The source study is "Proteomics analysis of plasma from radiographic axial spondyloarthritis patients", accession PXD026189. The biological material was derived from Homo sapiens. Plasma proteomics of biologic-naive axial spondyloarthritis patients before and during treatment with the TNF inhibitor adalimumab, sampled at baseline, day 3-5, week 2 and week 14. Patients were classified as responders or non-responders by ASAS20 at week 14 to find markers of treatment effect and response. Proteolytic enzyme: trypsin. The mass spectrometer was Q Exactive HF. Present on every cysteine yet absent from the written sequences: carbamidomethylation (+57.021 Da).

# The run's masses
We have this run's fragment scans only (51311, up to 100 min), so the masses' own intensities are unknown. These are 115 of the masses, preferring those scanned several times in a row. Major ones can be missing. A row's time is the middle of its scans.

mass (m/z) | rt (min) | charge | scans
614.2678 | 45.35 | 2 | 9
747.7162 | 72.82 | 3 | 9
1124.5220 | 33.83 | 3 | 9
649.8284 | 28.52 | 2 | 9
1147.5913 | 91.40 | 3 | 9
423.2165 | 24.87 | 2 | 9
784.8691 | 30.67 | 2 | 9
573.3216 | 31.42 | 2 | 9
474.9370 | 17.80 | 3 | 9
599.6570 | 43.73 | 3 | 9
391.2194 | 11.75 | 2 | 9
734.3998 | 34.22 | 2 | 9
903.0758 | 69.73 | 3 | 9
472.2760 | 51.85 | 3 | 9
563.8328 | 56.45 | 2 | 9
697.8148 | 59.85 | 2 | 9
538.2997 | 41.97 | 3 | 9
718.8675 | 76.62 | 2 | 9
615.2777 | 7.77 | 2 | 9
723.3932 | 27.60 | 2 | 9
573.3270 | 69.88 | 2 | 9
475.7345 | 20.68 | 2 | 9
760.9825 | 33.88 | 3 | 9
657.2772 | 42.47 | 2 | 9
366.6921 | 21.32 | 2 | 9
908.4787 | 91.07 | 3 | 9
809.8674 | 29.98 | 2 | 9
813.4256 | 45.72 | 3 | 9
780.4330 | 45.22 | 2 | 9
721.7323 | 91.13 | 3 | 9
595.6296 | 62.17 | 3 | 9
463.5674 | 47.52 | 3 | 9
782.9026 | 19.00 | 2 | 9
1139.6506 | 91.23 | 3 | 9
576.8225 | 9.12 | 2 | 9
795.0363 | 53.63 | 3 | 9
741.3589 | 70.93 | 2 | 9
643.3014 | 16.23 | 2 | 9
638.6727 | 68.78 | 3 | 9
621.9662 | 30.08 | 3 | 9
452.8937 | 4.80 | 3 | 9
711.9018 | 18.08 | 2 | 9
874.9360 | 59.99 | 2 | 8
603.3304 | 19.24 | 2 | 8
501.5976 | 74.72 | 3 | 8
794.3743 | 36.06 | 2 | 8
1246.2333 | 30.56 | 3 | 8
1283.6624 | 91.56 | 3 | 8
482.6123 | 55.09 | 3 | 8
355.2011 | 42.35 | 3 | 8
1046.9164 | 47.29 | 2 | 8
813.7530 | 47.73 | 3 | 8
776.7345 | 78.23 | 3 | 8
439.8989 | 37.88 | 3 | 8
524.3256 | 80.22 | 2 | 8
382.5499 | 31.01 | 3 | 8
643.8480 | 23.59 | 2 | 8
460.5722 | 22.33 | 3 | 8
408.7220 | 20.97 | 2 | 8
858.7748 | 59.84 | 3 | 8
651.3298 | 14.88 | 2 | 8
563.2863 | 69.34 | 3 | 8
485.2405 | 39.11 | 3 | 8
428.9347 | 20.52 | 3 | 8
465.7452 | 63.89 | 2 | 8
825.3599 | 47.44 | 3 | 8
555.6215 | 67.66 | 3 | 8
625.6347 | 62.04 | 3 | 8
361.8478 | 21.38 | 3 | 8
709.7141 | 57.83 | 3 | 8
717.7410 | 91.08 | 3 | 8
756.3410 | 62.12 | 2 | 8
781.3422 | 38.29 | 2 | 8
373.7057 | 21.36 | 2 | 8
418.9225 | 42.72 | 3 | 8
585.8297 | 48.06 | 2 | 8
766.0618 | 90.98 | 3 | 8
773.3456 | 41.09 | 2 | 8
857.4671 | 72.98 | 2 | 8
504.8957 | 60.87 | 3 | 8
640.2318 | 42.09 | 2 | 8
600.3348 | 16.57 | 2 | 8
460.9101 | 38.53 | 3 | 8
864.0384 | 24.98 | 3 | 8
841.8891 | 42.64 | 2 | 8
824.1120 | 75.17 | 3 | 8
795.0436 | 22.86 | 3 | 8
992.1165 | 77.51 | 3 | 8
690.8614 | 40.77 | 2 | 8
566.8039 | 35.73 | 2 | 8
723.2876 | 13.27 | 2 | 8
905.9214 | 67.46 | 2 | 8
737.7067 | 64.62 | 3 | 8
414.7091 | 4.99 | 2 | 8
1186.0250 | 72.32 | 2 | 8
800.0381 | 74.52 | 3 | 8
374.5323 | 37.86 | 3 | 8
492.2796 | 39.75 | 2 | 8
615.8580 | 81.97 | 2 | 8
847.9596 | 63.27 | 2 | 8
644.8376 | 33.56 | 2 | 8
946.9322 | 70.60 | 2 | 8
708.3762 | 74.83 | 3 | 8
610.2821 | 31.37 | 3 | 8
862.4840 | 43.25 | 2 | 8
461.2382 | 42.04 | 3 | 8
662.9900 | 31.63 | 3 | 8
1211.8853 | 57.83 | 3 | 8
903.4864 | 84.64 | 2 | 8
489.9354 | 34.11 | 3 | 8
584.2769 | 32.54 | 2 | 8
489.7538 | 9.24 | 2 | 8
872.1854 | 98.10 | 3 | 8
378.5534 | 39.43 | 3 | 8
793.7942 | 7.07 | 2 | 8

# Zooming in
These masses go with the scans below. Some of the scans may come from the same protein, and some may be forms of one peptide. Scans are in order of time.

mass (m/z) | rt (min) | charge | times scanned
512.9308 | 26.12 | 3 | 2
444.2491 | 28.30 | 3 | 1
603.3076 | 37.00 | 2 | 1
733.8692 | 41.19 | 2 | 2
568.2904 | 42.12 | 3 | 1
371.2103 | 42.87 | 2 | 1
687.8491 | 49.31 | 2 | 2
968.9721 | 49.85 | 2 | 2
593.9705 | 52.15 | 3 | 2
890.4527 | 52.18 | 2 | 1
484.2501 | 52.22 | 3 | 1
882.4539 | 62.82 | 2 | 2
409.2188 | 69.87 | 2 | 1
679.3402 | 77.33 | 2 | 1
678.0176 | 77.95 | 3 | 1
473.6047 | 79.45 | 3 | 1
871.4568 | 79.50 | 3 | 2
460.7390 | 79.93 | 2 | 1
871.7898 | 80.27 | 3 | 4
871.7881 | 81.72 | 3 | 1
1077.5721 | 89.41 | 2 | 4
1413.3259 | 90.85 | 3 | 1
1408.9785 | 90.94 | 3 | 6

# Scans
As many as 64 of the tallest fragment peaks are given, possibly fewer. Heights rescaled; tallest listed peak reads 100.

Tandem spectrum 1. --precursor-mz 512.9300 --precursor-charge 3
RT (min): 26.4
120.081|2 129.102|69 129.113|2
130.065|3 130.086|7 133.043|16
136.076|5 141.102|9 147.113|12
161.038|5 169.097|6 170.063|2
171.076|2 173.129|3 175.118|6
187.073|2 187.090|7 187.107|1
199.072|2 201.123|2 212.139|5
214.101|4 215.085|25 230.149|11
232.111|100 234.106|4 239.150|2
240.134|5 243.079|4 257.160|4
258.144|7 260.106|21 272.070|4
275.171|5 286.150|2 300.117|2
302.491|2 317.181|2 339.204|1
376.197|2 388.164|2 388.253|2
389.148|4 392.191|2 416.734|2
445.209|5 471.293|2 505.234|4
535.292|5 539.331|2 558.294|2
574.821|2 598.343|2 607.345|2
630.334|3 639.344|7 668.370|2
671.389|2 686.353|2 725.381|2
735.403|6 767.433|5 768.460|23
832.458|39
Plausible peptides:
1) CVQ[Deamidated]STKPSLM[Oxidation]IQK (98%)
Peak annotations: 147.113: y1 | 275.171: y2 | 388.253: y3 | 535.292: y4 | 735.403: y6 | 832.458: y7 | 416.734: y7++ | 574.821: y10++ | 639.344: y11++ | 260.106: b2 | 389.148: b3 | 445.209: b8++ | 129.102: y1-H2O | 130.086: y1-NH3 | 257.160: y2-H2O | 258.144: y2-NH3 | 471.293: y4-CH4SO | 768.460: y7-CH4SO | 607.345: y11-CH4SO++ | 630.334: y11-H2O++ | 133.043: a1 | 232.111: a2 | 173.129: int SL-CO | 201.123: int SL | 212.139: int TK-H2O | 230.149: int TK | 317.181: int STK | 558.294: int PSLM[Oxidation]I | 686.353: int PSLM[Oxidation]IQ

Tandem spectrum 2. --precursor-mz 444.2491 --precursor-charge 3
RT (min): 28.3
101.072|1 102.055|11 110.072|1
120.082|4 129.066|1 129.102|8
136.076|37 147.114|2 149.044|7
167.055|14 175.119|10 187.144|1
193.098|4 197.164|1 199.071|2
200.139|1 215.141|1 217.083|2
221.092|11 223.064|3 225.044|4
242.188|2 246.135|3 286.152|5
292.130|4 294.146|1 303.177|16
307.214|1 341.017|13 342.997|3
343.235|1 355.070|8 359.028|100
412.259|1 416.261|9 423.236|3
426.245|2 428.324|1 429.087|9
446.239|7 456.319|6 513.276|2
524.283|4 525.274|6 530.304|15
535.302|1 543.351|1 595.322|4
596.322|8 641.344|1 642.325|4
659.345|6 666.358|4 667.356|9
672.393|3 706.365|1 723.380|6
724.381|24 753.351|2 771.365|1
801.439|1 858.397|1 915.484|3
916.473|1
Plausible peptides:
1) KLTISEQ[Deamidated]NIQR (99%)
Peak annotations: 175.119: y1 | 303.177: y2 | 416.261: y3 | 530.304: y4 | 659.345: y5 | 242.188: b2 | 343.235: b3 | 456.319: b4 | 543.351: b5 | 672.393: b6 | 801.439: b7 | 915.484: b8 | 286.152: y2-NH3 | 513.276: y4-NH3 | 642.325: y5-NH3 | 771.365: y6-NH3 | 858.397: y7-NH3 | 428.324: a4 | 101.072: Q immonium | 102.055: E immonium

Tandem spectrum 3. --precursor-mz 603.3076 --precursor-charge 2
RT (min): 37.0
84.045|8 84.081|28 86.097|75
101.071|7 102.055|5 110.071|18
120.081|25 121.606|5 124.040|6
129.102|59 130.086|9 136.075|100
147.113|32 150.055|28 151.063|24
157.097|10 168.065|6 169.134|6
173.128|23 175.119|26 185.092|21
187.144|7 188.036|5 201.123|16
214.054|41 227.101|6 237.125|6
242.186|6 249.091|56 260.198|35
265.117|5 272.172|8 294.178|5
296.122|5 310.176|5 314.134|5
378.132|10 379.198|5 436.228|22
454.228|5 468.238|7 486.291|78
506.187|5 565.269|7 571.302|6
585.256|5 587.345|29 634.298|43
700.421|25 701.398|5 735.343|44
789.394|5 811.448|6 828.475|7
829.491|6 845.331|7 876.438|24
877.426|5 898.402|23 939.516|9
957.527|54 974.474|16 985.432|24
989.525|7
Plausible peptides:
1) TM[Oxidation]EQLTPELK (99%)
Peak annotations: 147.113: y1 | 260.198: y2 | 486.291: y4 | 587.345: y5 | 294.178: y5++ | 700.421: y6 | 828.475: y7 | 957.527: y8 | 249.091: b2 | 378.132: b3 | 506.187: b4 | 129.102: y1-H2O | 130.086: y1-NH3 | 242.186: y2-H2O | 811.448: y7-NH3 | 939.516: y8-H2O | 185.092: b2-CH4SO | 314.134: b3-CH4SO | 84.045: E-H2O immonium | 84.081: K-NH3 immonium | 86.097: L/I immonium | 101.071: Q immonium | 102.055: E immonium

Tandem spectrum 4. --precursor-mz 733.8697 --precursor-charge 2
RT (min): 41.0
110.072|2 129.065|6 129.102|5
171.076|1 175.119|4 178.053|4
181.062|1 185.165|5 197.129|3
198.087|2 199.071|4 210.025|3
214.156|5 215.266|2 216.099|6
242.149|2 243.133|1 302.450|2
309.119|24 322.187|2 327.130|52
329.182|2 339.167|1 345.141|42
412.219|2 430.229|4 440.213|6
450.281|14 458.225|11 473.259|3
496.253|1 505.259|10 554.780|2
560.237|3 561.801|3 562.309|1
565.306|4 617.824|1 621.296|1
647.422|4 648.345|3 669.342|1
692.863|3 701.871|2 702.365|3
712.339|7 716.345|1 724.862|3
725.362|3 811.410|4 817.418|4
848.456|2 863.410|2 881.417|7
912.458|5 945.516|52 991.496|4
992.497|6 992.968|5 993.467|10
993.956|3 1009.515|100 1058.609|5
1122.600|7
Plausible peptides:
1) ESQLPTVM[Oxidation]DFRK (99%)
Peak annotations: 450.281: y3 | 565.306: y4 | 712.339: y5 | 811.410: y6 | 912.458: y7 | 1009.515: y8 | 505.259: y8++ | 1122.600: y9 | 561.801: y9++ | 669.342: y11++ | 345.141: b3 | 458.225: b4 | 129.102: y1-H2O | 648.345: y5-CH4SO | 848.456: y7-CH4SO | 945.516: y8-CH4SO | 991.496: y8-H2O | 992.497: y8-NH3 | 473.259: y8-CH4SO++ | 496.253: y8-H2O++ | 199.071: b2-H2O | 327.130: b3-H2O | 440.213: b4-H2O | 430.229: a4 | 701.871: p-CH4SO++ | 724.862: p-H2O++ | 725.362: p-NH3++ | 198.087: int SQ-H2O | 214.156: int QL-CO | 216.099: int SQ | 242.149: int QL | 329.182: int SQL | 560.237: int PTVM[Oxidation]D

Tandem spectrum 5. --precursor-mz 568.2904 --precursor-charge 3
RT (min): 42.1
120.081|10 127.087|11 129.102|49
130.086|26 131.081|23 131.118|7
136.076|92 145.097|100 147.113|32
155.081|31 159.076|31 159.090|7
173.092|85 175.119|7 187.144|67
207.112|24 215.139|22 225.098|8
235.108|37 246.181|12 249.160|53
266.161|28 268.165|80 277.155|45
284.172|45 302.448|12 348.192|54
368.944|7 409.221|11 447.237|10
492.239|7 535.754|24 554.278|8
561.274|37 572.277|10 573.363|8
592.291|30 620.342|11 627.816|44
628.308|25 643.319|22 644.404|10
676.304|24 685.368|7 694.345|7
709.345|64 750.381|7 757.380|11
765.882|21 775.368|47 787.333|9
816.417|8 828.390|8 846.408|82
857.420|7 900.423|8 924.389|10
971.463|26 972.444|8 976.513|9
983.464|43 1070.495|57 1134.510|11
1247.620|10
Plausible peptides:
1) ATLYALSHAVN[Deamidated]NYHK (95%)
Peak annotations: 147.113: y1 | 284.172: y2 | 447.237: y3 | 561.274: y4 | 676.304: y5 | 775.368: y6 | 846.408: y7 | 983.464: y8 | 492.239: y8++ | 1070.495: y9 | 535.754: y9++ | 592.291: y10++ | 627.816: y11++ | 709.345: y12++ | 765.882: y13++ | 816.417: y14++ | 173.092: b2 | 129.102: y1-H2O | 130.086: y1-NH3 | 266.161: y2-H2O | 757.380: y13-NH3++ | 155.081: b2-H2O | 268.165: b3-H2O | 145.097: a2 | 187.144: int TL-CO | 207.112: int YA-CO | 215.139: int TL | 225.098: int SH | 235.108: int YA | 249.160: int LY-CO | 277.155: int LY | 348.192: int LYA | 409.221: int ALSH | 136.076: Y immonium

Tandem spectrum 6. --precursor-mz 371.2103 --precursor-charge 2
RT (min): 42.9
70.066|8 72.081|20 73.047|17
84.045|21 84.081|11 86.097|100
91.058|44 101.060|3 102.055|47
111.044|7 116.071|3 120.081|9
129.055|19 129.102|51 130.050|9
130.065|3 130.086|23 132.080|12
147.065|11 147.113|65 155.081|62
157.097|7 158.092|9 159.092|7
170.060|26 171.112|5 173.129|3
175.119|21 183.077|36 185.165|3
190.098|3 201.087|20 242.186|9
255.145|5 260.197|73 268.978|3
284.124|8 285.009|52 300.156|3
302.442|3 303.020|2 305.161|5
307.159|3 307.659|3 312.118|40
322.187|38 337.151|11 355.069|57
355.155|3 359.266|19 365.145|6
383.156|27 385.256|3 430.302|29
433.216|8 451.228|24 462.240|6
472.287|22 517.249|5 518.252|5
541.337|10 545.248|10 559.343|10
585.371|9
Plausible peptides:
1) [Gln->pyro-Glu]-QAEAVLK (99%)
Peak annotations: 147.113: y1 | 260.197: y2 | 359.266: y3 | 430.302: y4 | 559.343: y5 | 183.077: b2 | 312.118: b3 | 383.156: b4 | 129.102: y1-H2O | 130.086: y1-NH3 | 242.186: y2-H2O | 541.337: y5-H2O | 365.145: b4-H2O | 84.045: a1 | 155.081: a2 | 284.124: a3 | 171.112: int AV | 201.087: int AE | 300.156: int EAV | 72.081: V immonium | 84.081: K-NH3 immonium | 86.097: L/I immonium | 102.055: E immonium

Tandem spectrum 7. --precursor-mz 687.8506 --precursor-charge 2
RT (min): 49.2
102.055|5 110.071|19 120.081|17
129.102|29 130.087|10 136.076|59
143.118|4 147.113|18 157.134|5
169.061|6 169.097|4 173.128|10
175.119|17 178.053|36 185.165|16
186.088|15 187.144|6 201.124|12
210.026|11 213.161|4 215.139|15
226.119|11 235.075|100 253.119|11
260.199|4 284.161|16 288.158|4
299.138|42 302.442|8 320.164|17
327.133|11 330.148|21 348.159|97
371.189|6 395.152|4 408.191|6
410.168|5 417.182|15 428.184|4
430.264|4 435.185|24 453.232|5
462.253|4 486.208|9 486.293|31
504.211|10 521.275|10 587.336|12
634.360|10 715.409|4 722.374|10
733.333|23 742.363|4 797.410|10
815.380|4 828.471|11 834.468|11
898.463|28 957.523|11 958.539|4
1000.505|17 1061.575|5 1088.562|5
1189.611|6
Against scan 3, this peptide measures about 169.09 Da heavier. The peaks in common include that scan's y1, y2, y4, y5, y7 and y8.
Plausible peptides:
1) GQTMEQLTPELK (90%)
Peak annotations: 147.113: y1 | 260.199: y2 | 486.293: y4 | 587.336: y5 | 828.471: y7 | 957.523: y8 | 1088.562: y9 | 1189.611: y10 | 186.088: b2 | 129.102: y1-H2O | 130.087: y1-NH3 | 169.061: b2-NH3 | 102.055: E immonium

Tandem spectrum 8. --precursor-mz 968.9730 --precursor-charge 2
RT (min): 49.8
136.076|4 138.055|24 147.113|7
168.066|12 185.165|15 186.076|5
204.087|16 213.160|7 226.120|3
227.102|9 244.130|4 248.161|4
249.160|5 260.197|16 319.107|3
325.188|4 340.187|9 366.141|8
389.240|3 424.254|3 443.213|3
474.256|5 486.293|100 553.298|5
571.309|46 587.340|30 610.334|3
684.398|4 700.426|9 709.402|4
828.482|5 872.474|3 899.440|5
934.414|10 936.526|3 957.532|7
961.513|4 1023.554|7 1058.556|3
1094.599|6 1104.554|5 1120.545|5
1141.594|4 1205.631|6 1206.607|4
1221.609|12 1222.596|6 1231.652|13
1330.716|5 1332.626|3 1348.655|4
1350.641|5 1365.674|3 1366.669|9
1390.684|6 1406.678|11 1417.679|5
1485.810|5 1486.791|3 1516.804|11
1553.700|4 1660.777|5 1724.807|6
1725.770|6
Compared with scan 3, the neutral mass is about 731.33 Da heavier. Recurring here: scan 3's y1, y2, y4, y5, y6, y7 and y8.
Plausible peptides:
1) VIGNM[Oxidation]GQTM[Dioxidation]EQLTPELK (90%)
Peak annotations: 147.113: y1 | 260.197: y2 | 389.240: y3 | 486.293: y4 | 587.340: y5 | 700.426: y6 | 828.482: y7 | 957.532: y8 | 1120.545: y9 | 1221.609: y10 | 1406.678: y12 | 1553.700: y13 | 1724.807: y15 | 213.160: b2 | 1332.626: y11-NH3 | 1660.777: y15-CH4SO | 185.165: a2 | 227.102: int PE | 319.107: int GNM[Oxidation] | 340.187: int PEL

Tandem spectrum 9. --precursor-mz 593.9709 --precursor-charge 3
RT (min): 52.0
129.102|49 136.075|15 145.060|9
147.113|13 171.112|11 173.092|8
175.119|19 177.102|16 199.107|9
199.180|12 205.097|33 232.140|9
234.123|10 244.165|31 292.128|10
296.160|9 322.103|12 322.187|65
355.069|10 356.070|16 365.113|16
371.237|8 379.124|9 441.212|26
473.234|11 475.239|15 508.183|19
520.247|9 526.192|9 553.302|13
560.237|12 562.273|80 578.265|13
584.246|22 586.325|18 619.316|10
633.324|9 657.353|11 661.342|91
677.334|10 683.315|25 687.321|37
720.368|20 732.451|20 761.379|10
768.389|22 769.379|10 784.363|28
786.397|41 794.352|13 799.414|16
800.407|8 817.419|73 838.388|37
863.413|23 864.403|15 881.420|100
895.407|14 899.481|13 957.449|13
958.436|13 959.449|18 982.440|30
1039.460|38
Plausible peptides:
1) EALKESQLPTVM[Oxidation]DFR (99%)
Peak annotations: 175.119: y1 | 322.187: y2 | 584.246: y4 | 683.315: y5 | 784.363: y6 | 881.420: y7 | 441.212: y7++ | 786.397: b7 | 899.481: b8 | 520.247: y4-CH4SO | 619.316: y5-CH4SO | 720.368: y6-CH4SO | 863.413: y7-H2O | 817.419: y14-NH3++ | 296.160: b3-H2O | 553.302: b5-H2O | 768.389: b7-H2O | 173.092: a2 | 473.234: int KESQ | 560.237: int PTVM[Oxidation]D

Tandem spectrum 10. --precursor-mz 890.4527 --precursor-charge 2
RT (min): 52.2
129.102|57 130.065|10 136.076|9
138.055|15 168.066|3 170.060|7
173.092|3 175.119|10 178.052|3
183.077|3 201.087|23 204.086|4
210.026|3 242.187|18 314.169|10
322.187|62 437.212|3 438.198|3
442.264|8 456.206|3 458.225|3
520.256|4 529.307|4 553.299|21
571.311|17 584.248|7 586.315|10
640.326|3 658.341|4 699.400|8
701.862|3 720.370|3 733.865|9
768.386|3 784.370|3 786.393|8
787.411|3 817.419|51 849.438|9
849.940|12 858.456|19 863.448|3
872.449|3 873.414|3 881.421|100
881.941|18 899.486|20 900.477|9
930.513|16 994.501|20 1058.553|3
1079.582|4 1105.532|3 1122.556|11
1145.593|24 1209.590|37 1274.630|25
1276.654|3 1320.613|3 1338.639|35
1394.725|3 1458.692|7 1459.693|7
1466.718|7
The same neutral mass as scan 9, in a different charge state and at about the same time. Recurring here: that scan's b7, b8, y1, y2, y4, y6 and y7.
Plausible peptides:
1) EALKESQLPTVM[Oxidation]DFR (99%)
Peak annotations: 175.119: y1 | 322.187: y2 | 437.212: y3 | 584.248: y4 | 784.370: y6 | 881.421: y7 | 994.501: y8 | 1122.556: y9 | 1209.590: y10 | 1338.639: y11 | 1466.718: y12 | 733.865: y12++ | 201.087: b2 | 314.169: b3 | 442.264: b4 | 571.311: b5 | 658.341: b6 | 786.393: b7 | 899.486: b8 | 1458.692: b13 | 720.370: y6-CH4SO | 1058.553: y9-CH4SO | 1105.532: y9-NH3 | 1145.593: y10-CH4SO | 1274.630: y11-CH4SO | 1320.613: y11-H2O | 817.419: y14-NH3++ | 183.077: b2-H2O | 553.299: b5-H2O | 640.326: b6-H2O | 768.386: b7-H2O | 1079.582: b10-H2O | 173.092: a2 | 858.456: p-CH4SO++ | 881.941: p-NH3++ | 242.187: int LK | 458.225: int ESQL | 1459.693: b13 13C

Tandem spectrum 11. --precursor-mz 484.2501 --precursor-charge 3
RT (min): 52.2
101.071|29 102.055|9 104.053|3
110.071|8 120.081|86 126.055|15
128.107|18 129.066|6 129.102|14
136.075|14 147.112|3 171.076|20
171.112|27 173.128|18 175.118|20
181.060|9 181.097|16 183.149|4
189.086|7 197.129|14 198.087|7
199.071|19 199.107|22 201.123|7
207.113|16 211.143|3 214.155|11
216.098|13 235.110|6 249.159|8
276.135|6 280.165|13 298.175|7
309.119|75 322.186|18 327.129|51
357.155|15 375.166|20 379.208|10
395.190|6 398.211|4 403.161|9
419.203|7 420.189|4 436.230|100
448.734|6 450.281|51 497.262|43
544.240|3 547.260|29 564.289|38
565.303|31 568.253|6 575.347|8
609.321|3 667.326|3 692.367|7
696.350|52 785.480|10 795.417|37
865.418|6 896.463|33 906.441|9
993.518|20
Against scan 4, this peptide measures about 16.00 Da lighter. Recurring here: scan 4's y3 and y4. Shifted by that mass, divided by the ion's charge: scan 4's y5 to 696.350, y6 to 795.417, y7 to 896.463, y8 to 993.518, y8++ to 497.262.
Plausible peptides:
1) ESQLPTVMDFRK (99%)
Peak annotations: 147.112: y1 | 450.281: y3 | 565.303: y4 | 696.350: y5 | 795.417: y6 | 398.211: y6++ | 896.463: y7 | 448.734: y7++ | 993.518: y8 | 497.262: y8++ | 129.102: y1-H2O | 609.321: y10-NH3++ | 199.071: b2-H2O | 327.129: b3-H2O | 102.055: a1 | 189.086: a2 | 280.165: int PTV-H2O | 298.175: int PTV | 419.203: int DFR | 544.240: int PTVMD | 101.071: Q immonium | 104.053: M immonium | 120.081: F immonium

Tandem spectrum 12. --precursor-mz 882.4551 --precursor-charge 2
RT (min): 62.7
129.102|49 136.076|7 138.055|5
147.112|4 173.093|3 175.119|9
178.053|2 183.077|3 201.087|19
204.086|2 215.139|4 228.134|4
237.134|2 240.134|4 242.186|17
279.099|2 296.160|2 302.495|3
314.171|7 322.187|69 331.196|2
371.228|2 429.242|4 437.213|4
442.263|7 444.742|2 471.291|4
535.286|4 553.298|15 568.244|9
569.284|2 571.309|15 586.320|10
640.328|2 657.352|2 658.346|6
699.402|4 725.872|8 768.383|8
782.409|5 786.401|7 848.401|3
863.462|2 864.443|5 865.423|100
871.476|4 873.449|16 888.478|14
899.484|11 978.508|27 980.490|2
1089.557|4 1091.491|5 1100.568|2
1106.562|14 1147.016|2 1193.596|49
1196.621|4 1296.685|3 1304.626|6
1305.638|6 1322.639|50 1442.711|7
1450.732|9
Against scan 10, this peptide measures about 16.00 Da lighter. The peaks in common include scan 10's b4, b5, b6, b7, b8, y1, y2 and y3. Shifted by that mass: that scan's b13 to 1442.711, y7 to 865.423, y8 to 978.508, y9 to 1106.562, y10 to 1193.596.
Plausible peptides:
1) EALKESQLPTVMDFR (99%)
Peak annotations: 175.119: y1 | 322.187: y2 | 437.213: y3 | 865.423: y7 | 978.508: y8 | 1106.562: y9 | 1193.596: y10 | 1322.639: y11 | 1450.732: y12 | 725.872: y12++ | 782.409: y13++ | 201.087: b2 | 314.171: b3 | 442.263: b4 | 571.309: b5 | 658.346: b6 | 786.401: b7 | 899.484: b8 | 1442.711: b13 | 848.401: y7-NH3 | 1304.626: y11-H2O | 183.077: b2-H2O | 296.160: b3-H2O | 553.298: b5-H2O | 640.328: b6-H2O | 173.093: a2 | 873.449: p-H2O++ | 242.186: int LK | 371.228: int LKE | 1305.638: y11-H2O 13C

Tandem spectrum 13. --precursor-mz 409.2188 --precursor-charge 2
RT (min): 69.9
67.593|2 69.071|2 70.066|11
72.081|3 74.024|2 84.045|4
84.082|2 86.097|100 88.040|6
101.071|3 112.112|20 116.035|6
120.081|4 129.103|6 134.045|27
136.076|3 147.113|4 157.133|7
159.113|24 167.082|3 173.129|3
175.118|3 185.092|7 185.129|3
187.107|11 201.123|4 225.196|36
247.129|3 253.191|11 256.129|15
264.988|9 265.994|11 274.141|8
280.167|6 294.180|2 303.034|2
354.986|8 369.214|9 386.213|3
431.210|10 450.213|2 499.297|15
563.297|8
Plausible peptides:
1) SVSLPSLD (95%)
Peak annotations: 134.045: y1 | 247.129: y2 | 431.210: y4 | 187.107: b2 | 274.141: b3 | 116.035: y1-H2O | 256.129: b3-H2O | 369.214: b4-H2O | 159.113: a2 | 167.082: int PS-H2O | 173.129: int SL-CO | 185.092: int PS | 201.123: int SL | 70.066: P immonium | 72.081: V immonium | 86.097: L/I immonium | 88.040: D immonium

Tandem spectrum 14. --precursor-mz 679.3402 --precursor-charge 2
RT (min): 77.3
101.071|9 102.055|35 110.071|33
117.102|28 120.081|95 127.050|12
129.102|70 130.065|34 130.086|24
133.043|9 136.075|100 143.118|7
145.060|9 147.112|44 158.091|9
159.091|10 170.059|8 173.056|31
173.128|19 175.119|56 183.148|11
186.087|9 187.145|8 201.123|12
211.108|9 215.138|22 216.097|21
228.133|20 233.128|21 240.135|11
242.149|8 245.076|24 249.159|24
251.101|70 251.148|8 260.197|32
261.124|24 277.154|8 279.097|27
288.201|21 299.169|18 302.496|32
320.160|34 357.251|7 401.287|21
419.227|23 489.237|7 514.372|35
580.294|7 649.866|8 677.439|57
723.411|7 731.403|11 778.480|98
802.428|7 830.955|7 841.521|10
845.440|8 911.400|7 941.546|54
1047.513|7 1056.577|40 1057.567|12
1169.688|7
Plausible peptides:
1) GDEDYTYLILR (99%)
Peak annotations: 175.119: y1 | 288.201: y2 | 401.287: y3 | 514.372: y4 | 677.439: y5 | 778.480: y6 | 941.546: y7 | 1056.577: y8 | 173.056: b2 | 158.091: y1-NH3 | 145.060: a2 | 102.055: E immonium | 136.075: Y immonium

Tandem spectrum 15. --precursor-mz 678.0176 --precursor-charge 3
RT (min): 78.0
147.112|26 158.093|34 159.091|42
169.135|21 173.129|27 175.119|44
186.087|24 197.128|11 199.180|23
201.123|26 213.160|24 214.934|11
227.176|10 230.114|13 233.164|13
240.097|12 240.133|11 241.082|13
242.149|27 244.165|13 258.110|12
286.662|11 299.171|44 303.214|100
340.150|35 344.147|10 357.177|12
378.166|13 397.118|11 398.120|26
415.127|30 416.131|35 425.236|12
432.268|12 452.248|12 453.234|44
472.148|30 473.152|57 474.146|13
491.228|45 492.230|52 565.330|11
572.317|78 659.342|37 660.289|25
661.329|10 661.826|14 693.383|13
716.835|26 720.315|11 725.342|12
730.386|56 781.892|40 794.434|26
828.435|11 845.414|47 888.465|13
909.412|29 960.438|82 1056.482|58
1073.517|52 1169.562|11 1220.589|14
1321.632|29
Plausible peptides:
1) QEVLLQTFLDDASPGDKR (99%)
Peak annotations: 175.119: y1 | 303.214: y2 | 572.317: y5 | 286.662: y5++ | 659.342: y6 | 730.386: y7 | 845.414: y8 | 960.438: y9 | 1073.517: y10 | 1220.589: y11 | 1321.632: y12 | 661.329: y12++ | 725.342: y13++ | 781.892: y14++ | 258.110: b2 | 357.177: b3 | 158.093: y1-NH3 | 1056.482: y10-NH3 | 716.835: y13-NH3++ | 240.097: b2-H2O | 241.082: b2-NH3 | 340.150: b3-NH3 | 452.248: b4-H2O | 453.234: b4-NH3 | 565.330: b5-H2O | 693.383: b6-H2O | 794.434: b7-H2O | 230.114: a2 | 199.180: int LL-CO | 213.160: int VL | 227.176: int LL | 242.149: int LQ | 344.147: int LDD | 661.826: y12++ 13C

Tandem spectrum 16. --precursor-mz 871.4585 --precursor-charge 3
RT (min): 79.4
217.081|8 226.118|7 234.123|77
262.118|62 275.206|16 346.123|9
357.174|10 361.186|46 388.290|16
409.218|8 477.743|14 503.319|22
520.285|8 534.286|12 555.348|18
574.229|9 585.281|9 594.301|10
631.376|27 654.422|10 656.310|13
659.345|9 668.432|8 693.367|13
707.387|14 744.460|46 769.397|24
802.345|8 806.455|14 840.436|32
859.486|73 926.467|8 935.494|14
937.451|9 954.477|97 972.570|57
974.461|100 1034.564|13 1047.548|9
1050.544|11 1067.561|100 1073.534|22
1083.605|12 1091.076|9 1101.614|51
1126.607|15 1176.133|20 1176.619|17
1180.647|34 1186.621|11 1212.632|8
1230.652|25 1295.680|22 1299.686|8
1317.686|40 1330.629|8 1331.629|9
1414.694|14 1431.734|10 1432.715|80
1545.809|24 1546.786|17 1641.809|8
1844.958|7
Plausible peptides:
1) NFVASHIANILN[Deamidated]SEELDIQDLKK (99%)
Peak annotations: 275.206: y2 | 388.290: y3 | 503.319: y4 | 631.376: y5 | 744.460: y6 | 859.486: y7 | 972.570: y8 | 1101.614: y9 | 1230.652: y10 | 1317.686: y11 | 659.345: y11++ | 1432.715: y12 | 1545.809: y13 | 1047.548: y18++ | 1091.076: y19++ | 1176.133: y21++ | 262.118: b2 | 361.186: b3 | 656.310: b6 | 769.397: b7 | 840.436: b8 | 954.477: b9 | 477.743: b9++ | 1067.561: b10 | 534.286: b10++ | 1180.647: b11 | 1295.680: b12 | 1083.605: y9-H2O | 1212.632: y10-H2O | 1299.686: y11-H2O | 1414.694: y12-H2O | 937.451: b9-NH3 | 1050.544: b10-NH3 | 234.123: a2 | 217.081: int SE | 346.123: int SEE | 357.174: int DIQ | 409.218: int ASHI

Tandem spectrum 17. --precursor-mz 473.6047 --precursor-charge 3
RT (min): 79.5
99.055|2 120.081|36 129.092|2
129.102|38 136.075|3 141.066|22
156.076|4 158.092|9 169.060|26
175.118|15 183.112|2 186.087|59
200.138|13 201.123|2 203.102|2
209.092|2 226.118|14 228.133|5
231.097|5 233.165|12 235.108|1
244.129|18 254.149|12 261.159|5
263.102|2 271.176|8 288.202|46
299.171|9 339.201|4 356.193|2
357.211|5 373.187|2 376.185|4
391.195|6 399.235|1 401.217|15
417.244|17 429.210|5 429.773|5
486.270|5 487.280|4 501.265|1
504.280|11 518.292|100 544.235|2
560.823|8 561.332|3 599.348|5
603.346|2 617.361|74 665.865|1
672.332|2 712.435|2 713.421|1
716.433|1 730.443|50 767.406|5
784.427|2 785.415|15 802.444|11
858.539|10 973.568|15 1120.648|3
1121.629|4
Plausible peptides:
1) ANLFN[Deamidated]KLVTELR (99%)
Peak annotations: 175.118: y1 | 288.202: y2 | 417.244: y3 | 518.292: y4 | 617.361: y5 | 730.443: y6 | 858.539: y7 | 429.773: y7++ | 973.568: y8 | 560.823: y9++ | 186.087: b2 | 299.171: b3 | 802.444: b7 | 399.235: y3-H2O | 501.265: y4-NH3 | 599.348: y5-H2O | 712.435: y6-H2O | 713.421: y6-NH3 | 357.211: y6-NH3++ | 665.865: y11-NH3++ | 169.060: b2-NH3 | 429.210: b4-NH3 | 544.235: b5-NH3 | 672.332: b6-NH3 | 784.427: b7-H2O | 785.415: b7-NH3 | 158.092: a2 | 271.176: a3 | 183.112: int VT-H2O | 200.138: int NL-CO | 201.123: int VT | 203.102: int TE-CO | 228.133: int NL | 231.097: int TE | 233.165: int LF-CO | 235.108: int FN[Deamidated]-CO | 244.129: int N[Deamidated]K | 261.159: int LF | 263.102: int FN[Deamidated] | 376.185: int LFN[Deamidated] | 391.195: int FN[Deamidated]K | 504.280: int LFN[Deamidated]K | 120.081: F immonium

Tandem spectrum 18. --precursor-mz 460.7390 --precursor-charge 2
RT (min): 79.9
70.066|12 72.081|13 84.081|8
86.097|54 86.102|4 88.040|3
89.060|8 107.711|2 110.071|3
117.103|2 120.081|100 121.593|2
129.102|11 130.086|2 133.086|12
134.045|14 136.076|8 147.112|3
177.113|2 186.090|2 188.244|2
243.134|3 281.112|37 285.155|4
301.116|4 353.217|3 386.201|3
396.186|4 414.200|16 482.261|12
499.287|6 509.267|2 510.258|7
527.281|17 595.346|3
Plausible peptides:
1) IEGNLIFD (98%)
Peak annotations: 134.045: y1 | 281.112: y2 | 243.134: b2 | 414.200: b4 | 527.281: b5 | 396.186: b4-H2O | 509.267: b5-H2O | 510.258: b5-NH3 | 386.201: a4 | 499.287: a5 | 285.155: int GNL | 301.116: int EGN | 86.097: L/I immonium | 88.040: D immonium | 120.081: F immonium

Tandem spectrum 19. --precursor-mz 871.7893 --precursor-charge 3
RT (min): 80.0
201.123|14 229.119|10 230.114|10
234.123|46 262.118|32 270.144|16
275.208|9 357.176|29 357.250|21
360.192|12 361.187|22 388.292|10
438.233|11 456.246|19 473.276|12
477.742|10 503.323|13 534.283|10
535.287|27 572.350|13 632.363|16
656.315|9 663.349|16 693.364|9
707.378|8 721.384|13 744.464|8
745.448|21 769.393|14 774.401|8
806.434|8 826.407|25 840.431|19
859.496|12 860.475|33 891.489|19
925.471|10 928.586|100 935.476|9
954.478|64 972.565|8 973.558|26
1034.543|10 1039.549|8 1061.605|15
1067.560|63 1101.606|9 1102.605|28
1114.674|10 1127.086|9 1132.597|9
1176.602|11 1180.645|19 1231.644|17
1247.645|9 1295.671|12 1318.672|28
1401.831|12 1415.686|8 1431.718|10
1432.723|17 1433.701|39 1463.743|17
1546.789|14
Against scan 16, this peptide measures about 0.99 Da heavier. Shared peaks include that scan's b9++, b10, b10++, b11, b12, y2, y3 and y4. Shifted by that mass: scan 16's y5 to 632.363, y6 to 745.448, y7 to 860.475, y8 to 973.558, y9 to 1102.605.
Plausible peptides:
1) NFVASHIANILN[Deamidated]SEELDIQ[Deamidated]DLKK (98%)
Peak annotations: 275.208: y2 | 388.292: y3 | 503.323: y4 | 632.363: y5 | 745.448: y6 | 860.475: y7 | 973.558: y8 | 1102.605: y9 | 1231.644: y10 | 1318.672: y11 | 1433.701: y12 | 1546.789: y13 | 1127.086: y20++ | 1176.602: y21++ | 262.118: b2 | 361.187: b3 | 656.315: b6 | 769.393: b7 | 840.431: b8 | 954.478: b9 | 477.742: b9++ | 1067.560: b10 | 534.283: b10++ | 1180.645: b11 | 1295.671: b12 | 1415.686: y12-H2O | 1039.549: y18-NH3++ | 234.123: a2 | 201.123: int LN[Deamidated]-CO | 229.119: int LN[Deamidated] | 456.246: int NILN[Deamidated]

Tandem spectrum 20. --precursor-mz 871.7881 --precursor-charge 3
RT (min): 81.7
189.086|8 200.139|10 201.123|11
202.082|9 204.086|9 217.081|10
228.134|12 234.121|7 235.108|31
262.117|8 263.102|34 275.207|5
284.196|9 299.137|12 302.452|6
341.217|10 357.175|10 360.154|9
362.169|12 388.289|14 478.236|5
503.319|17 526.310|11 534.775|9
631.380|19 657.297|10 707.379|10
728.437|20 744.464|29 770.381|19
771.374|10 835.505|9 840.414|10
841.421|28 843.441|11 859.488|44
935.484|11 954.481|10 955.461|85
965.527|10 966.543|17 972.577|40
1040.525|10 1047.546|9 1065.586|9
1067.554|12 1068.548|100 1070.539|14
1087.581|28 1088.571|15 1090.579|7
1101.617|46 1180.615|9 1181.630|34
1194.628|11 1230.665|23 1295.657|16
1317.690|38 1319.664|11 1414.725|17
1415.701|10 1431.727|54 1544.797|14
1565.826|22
Plausible peptides:
1) N[Deamidated]FVASHIANILNSEELDIQDLKK via the M+1 peak (90%)
Peak annotations: 275.207: y2 | 388.289: y3 | 503.319: y4 | 631.380: y5 | 744.464: y6 | 859.488: y7 | 972.577: y8 | 1101.617: y9 | 1230.665: y10 | 1317.690: y11 | 1431.727: y12 | 1544.797: y13 | 1090.579: y19++ | 263.102: b2 | 362.169: b3 | 657.297: b6 | 770.381: b7 | 841.421: b8 | 955.461: b9 | 478.236: b9++ | 1068.548: b10 | 534.775: b10++ | 1181.630: b11 | 1295.657: b12 | 1414.725: y12-NH3 | 235.108: a2 | 189.086: int SE-CO | 200.139: int NI-CO | 202.082: int NS | 217.081: int SE | 228.134: int NI | 341.217: int NIL | 357.175: int DIQ

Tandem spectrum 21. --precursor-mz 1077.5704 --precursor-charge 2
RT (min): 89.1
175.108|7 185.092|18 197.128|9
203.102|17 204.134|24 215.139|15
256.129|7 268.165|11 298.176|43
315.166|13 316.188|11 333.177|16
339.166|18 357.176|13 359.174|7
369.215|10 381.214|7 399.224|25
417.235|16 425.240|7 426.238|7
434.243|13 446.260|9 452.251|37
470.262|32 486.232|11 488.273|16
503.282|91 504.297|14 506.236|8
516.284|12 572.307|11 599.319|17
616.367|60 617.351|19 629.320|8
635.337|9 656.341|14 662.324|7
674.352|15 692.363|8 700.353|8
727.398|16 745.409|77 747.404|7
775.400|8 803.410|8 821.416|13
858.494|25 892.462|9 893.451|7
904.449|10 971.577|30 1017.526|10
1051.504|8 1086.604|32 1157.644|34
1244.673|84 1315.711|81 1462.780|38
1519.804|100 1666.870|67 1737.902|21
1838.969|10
Plausible peptides:
1) TTLTAFGFASADLIEIGLEGK (99%)
Peak annotations: 204.134: y2 | 333.177: y3 | 446.260: y4 | 503.282: y5 | 616.367: y6 | 745.409: y7 | 858.494: y8 | 971.577: y9 | 1086.604: y10 | 1157.644: y11 | 1244.673: y12 | 1315.711: y13 | 1462.780: y14 | 1519.804: y15 | 1666.870: y16 | 1737.902: y17 | 1838.969: y18 | 203.102: b2 | 316.188: b3 | 417.235: b4 | 488.273: b5 | 635.337: b6 | 692.363: b7 | 315.166: y3-H2O | 727.398: y7-H2O | 185.092: b2-H2O | 298.176: b3-H2O | 399.224: b4-H2O | 470.262: b5-H2O | 674.352: b7-H2O | 821.416: b8-H2O | 892.462: b9-H2O | 175.108: a2 | 197.128: int TL-H2O | 215.139: int TL | 357.176: int GLEG

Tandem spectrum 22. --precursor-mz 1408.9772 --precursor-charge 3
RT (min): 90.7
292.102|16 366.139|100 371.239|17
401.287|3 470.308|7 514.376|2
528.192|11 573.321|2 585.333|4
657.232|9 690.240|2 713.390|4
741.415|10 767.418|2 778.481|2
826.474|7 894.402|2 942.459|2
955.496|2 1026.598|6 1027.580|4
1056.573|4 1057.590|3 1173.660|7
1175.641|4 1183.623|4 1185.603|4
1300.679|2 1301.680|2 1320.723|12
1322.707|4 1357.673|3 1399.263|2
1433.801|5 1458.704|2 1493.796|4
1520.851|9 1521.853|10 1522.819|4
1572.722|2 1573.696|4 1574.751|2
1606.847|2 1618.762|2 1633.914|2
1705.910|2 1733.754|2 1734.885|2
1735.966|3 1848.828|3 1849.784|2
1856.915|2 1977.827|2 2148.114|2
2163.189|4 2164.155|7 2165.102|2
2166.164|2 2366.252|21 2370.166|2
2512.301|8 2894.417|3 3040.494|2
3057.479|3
Plausible peptides:
1) TNPTGTQELLDIANYLMEQIQ[Deamidated]DDCTGDEDYTYLILR via the M+2 peak (40%)
2) TNPTGTQELLDIAN[Deamidated]YLMEQIQDDCTGDEDYTYLILR via the M+2 peak (30%)
3) TNPTGTQELLDIANYLMEQIQDDCTGDEDYTYLILR via the M+3 peak (10%)
4) TNPTGTQELLDIANYLMEQ[Deamidated]IQDDCTGDEDYTYLILR via the M+2 peak (5%)
The 1 Da shift has two readings: isotope or deamidation.
Peak annotations, assuming the first: 401.287: y3 | 514.376: y4 | 778.481: y6 | 1056.573: y8 | 1185.603: y9 | 1357.673: y11 | 1458.704: y12 | 1618.762: y13 | 1733.754: y14 | 1848.828: y15 | 1977.827: y16 | 942.459: b9

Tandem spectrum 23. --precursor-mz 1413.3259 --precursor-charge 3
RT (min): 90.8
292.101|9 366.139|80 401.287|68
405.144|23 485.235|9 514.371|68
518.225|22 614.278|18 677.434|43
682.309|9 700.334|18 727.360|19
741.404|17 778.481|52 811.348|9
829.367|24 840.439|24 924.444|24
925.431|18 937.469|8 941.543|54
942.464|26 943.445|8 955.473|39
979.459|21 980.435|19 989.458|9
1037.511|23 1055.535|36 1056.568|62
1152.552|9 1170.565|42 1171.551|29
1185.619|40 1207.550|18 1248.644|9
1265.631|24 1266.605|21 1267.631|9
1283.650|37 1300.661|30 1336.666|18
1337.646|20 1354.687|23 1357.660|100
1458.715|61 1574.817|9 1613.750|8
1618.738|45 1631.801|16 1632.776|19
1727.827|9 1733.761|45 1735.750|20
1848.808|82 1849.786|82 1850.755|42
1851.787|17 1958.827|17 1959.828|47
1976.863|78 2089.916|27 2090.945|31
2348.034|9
Relative to scan 14, the neutral mass is about 2880.29 Da heavier. Recurring here: scan 14's y3, y4, y5, y6, y7 and y8.
Plausible peptides:
1) TNPTGTQELLDIANYLM[Oxidation]EQIQDDCTGDEDYTYLILR (99%)
Peak annotations: 401.287: y3 | 514.371: y4 | 677.434: y5 | 778.481: y6 | 941.543: y7 | 1056.568: y8 | 1185.619: y9 | 1300.661: y10 | 1357.660: y11 | 1458.715: y12 | 1618.738: y13 | 1733.761: y14 | 1848.808: y15 | 1976.863: y16 | 2089.916: y17 | 700.334: b7 | 829.367: b8 | 942.464: b9 | 1055.535: b10 | 1170.565: b11 | 1283.650: b12 | 1354.687: b13 | 1631.801: b15 | 1958.827: y16-H2O | 1959.828: y16-NH3 | 980.435: y16-NH3++ | 682.309: b7-H2O | 811.348: b8-H2O | 924.444: b9-H2O | 925.431: b9-NH3 | 1037.511: b10-H2O | 1152.552: b11-H2O | 1265.631: b12-H2O | 1266.605: b12-NH3 | 1336.666: b13-H2O | 1337.646: b13-NH3 | 1613.750: b15-H2O | 1727.827: b16-NH3 | 405.144: int M[Oxidation]EQ | 485.235: int QIQD | 518.225: int LM[Oxidation]EQ | 614.278: int PTGTQE

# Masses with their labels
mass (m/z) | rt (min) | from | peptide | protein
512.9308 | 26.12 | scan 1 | CVQ[Deamidated]STKPSLM[Oxidation]IQK | APOB
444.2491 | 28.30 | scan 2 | KLTISEQ[Deamidated]NIQR | APOB
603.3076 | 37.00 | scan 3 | TM[Oxidation]EQLTPELK | APOB
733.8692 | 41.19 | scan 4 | ESQLPTVM[Oxidation]DFRK | APOB
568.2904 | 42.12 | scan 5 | ATLYALSHAVN[Deamidated]NYHK | APOB
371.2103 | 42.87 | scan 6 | [Gln->pyro-Glu]-QAEAVLK | APOB
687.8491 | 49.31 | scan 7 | GQTMEQLTPELK | APOB
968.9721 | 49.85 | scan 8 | VIGNM[Oxidation]GQTM[Dioxidation]EQLTPELK | APOB
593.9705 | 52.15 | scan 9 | EALKESQLPTVM[Oxidation]DFR | APOB
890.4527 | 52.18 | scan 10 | EALKESQLPTVM[Oxidation]DFR | APOB
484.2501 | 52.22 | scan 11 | ESQLPTVMDFRK | APOB
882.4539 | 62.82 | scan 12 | EALKESQLPTVMDFR | APOB
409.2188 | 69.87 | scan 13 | SVSLPSLD | APOB
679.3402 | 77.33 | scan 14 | GDEDYTYLILR | APOB
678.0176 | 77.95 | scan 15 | QEVLLQTFLDDASPGDKR | APOB
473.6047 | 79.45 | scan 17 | ANLFN[Deamidated]KLVTELR | APOB
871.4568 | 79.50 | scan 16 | NFVASHIANILN[Deamidated]SEELDIQDLKK | APOB
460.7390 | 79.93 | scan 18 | IEGNLIFD | APOB
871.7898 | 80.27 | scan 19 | NFVASHIANILN[Deamidated]SEELDIQ[Deamidated]DLKK | APOB
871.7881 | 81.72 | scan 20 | N[Deamidated]FVASHIANILNSEELDIQDLKK via the M+1 peak | APOB
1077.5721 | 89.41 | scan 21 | TTLTAFGFASADLIEIGLEGK | APOB
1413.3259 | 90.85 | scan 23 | TNPTGTQELLDIANYLM[Oxidation]EQIQDDCTGDEDYTYLILR | APOB
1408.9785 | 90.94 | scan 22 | TNPTGTQELLDIANYLMEQIQ[Deamidated]DDCTGDEDYTYLILR via the M+2 peak (uncertain) | APOB

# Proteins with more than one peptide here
- Scans 1, 2, 3, 4, 5, 6, 7, 8, 9, 10, 11, 12, 13, 14, 15, 16, 17, 18, 19, 20, 21, 22 and 23: 17 peptides of Apolipoprotein B-100 (APOB, P04114). These scans cover residues 321-327, 334-356, 440-507, 513-525, 541-558, 591-613, 617-632, 642-649, 655-662 and 675-695 of its 4563 residues.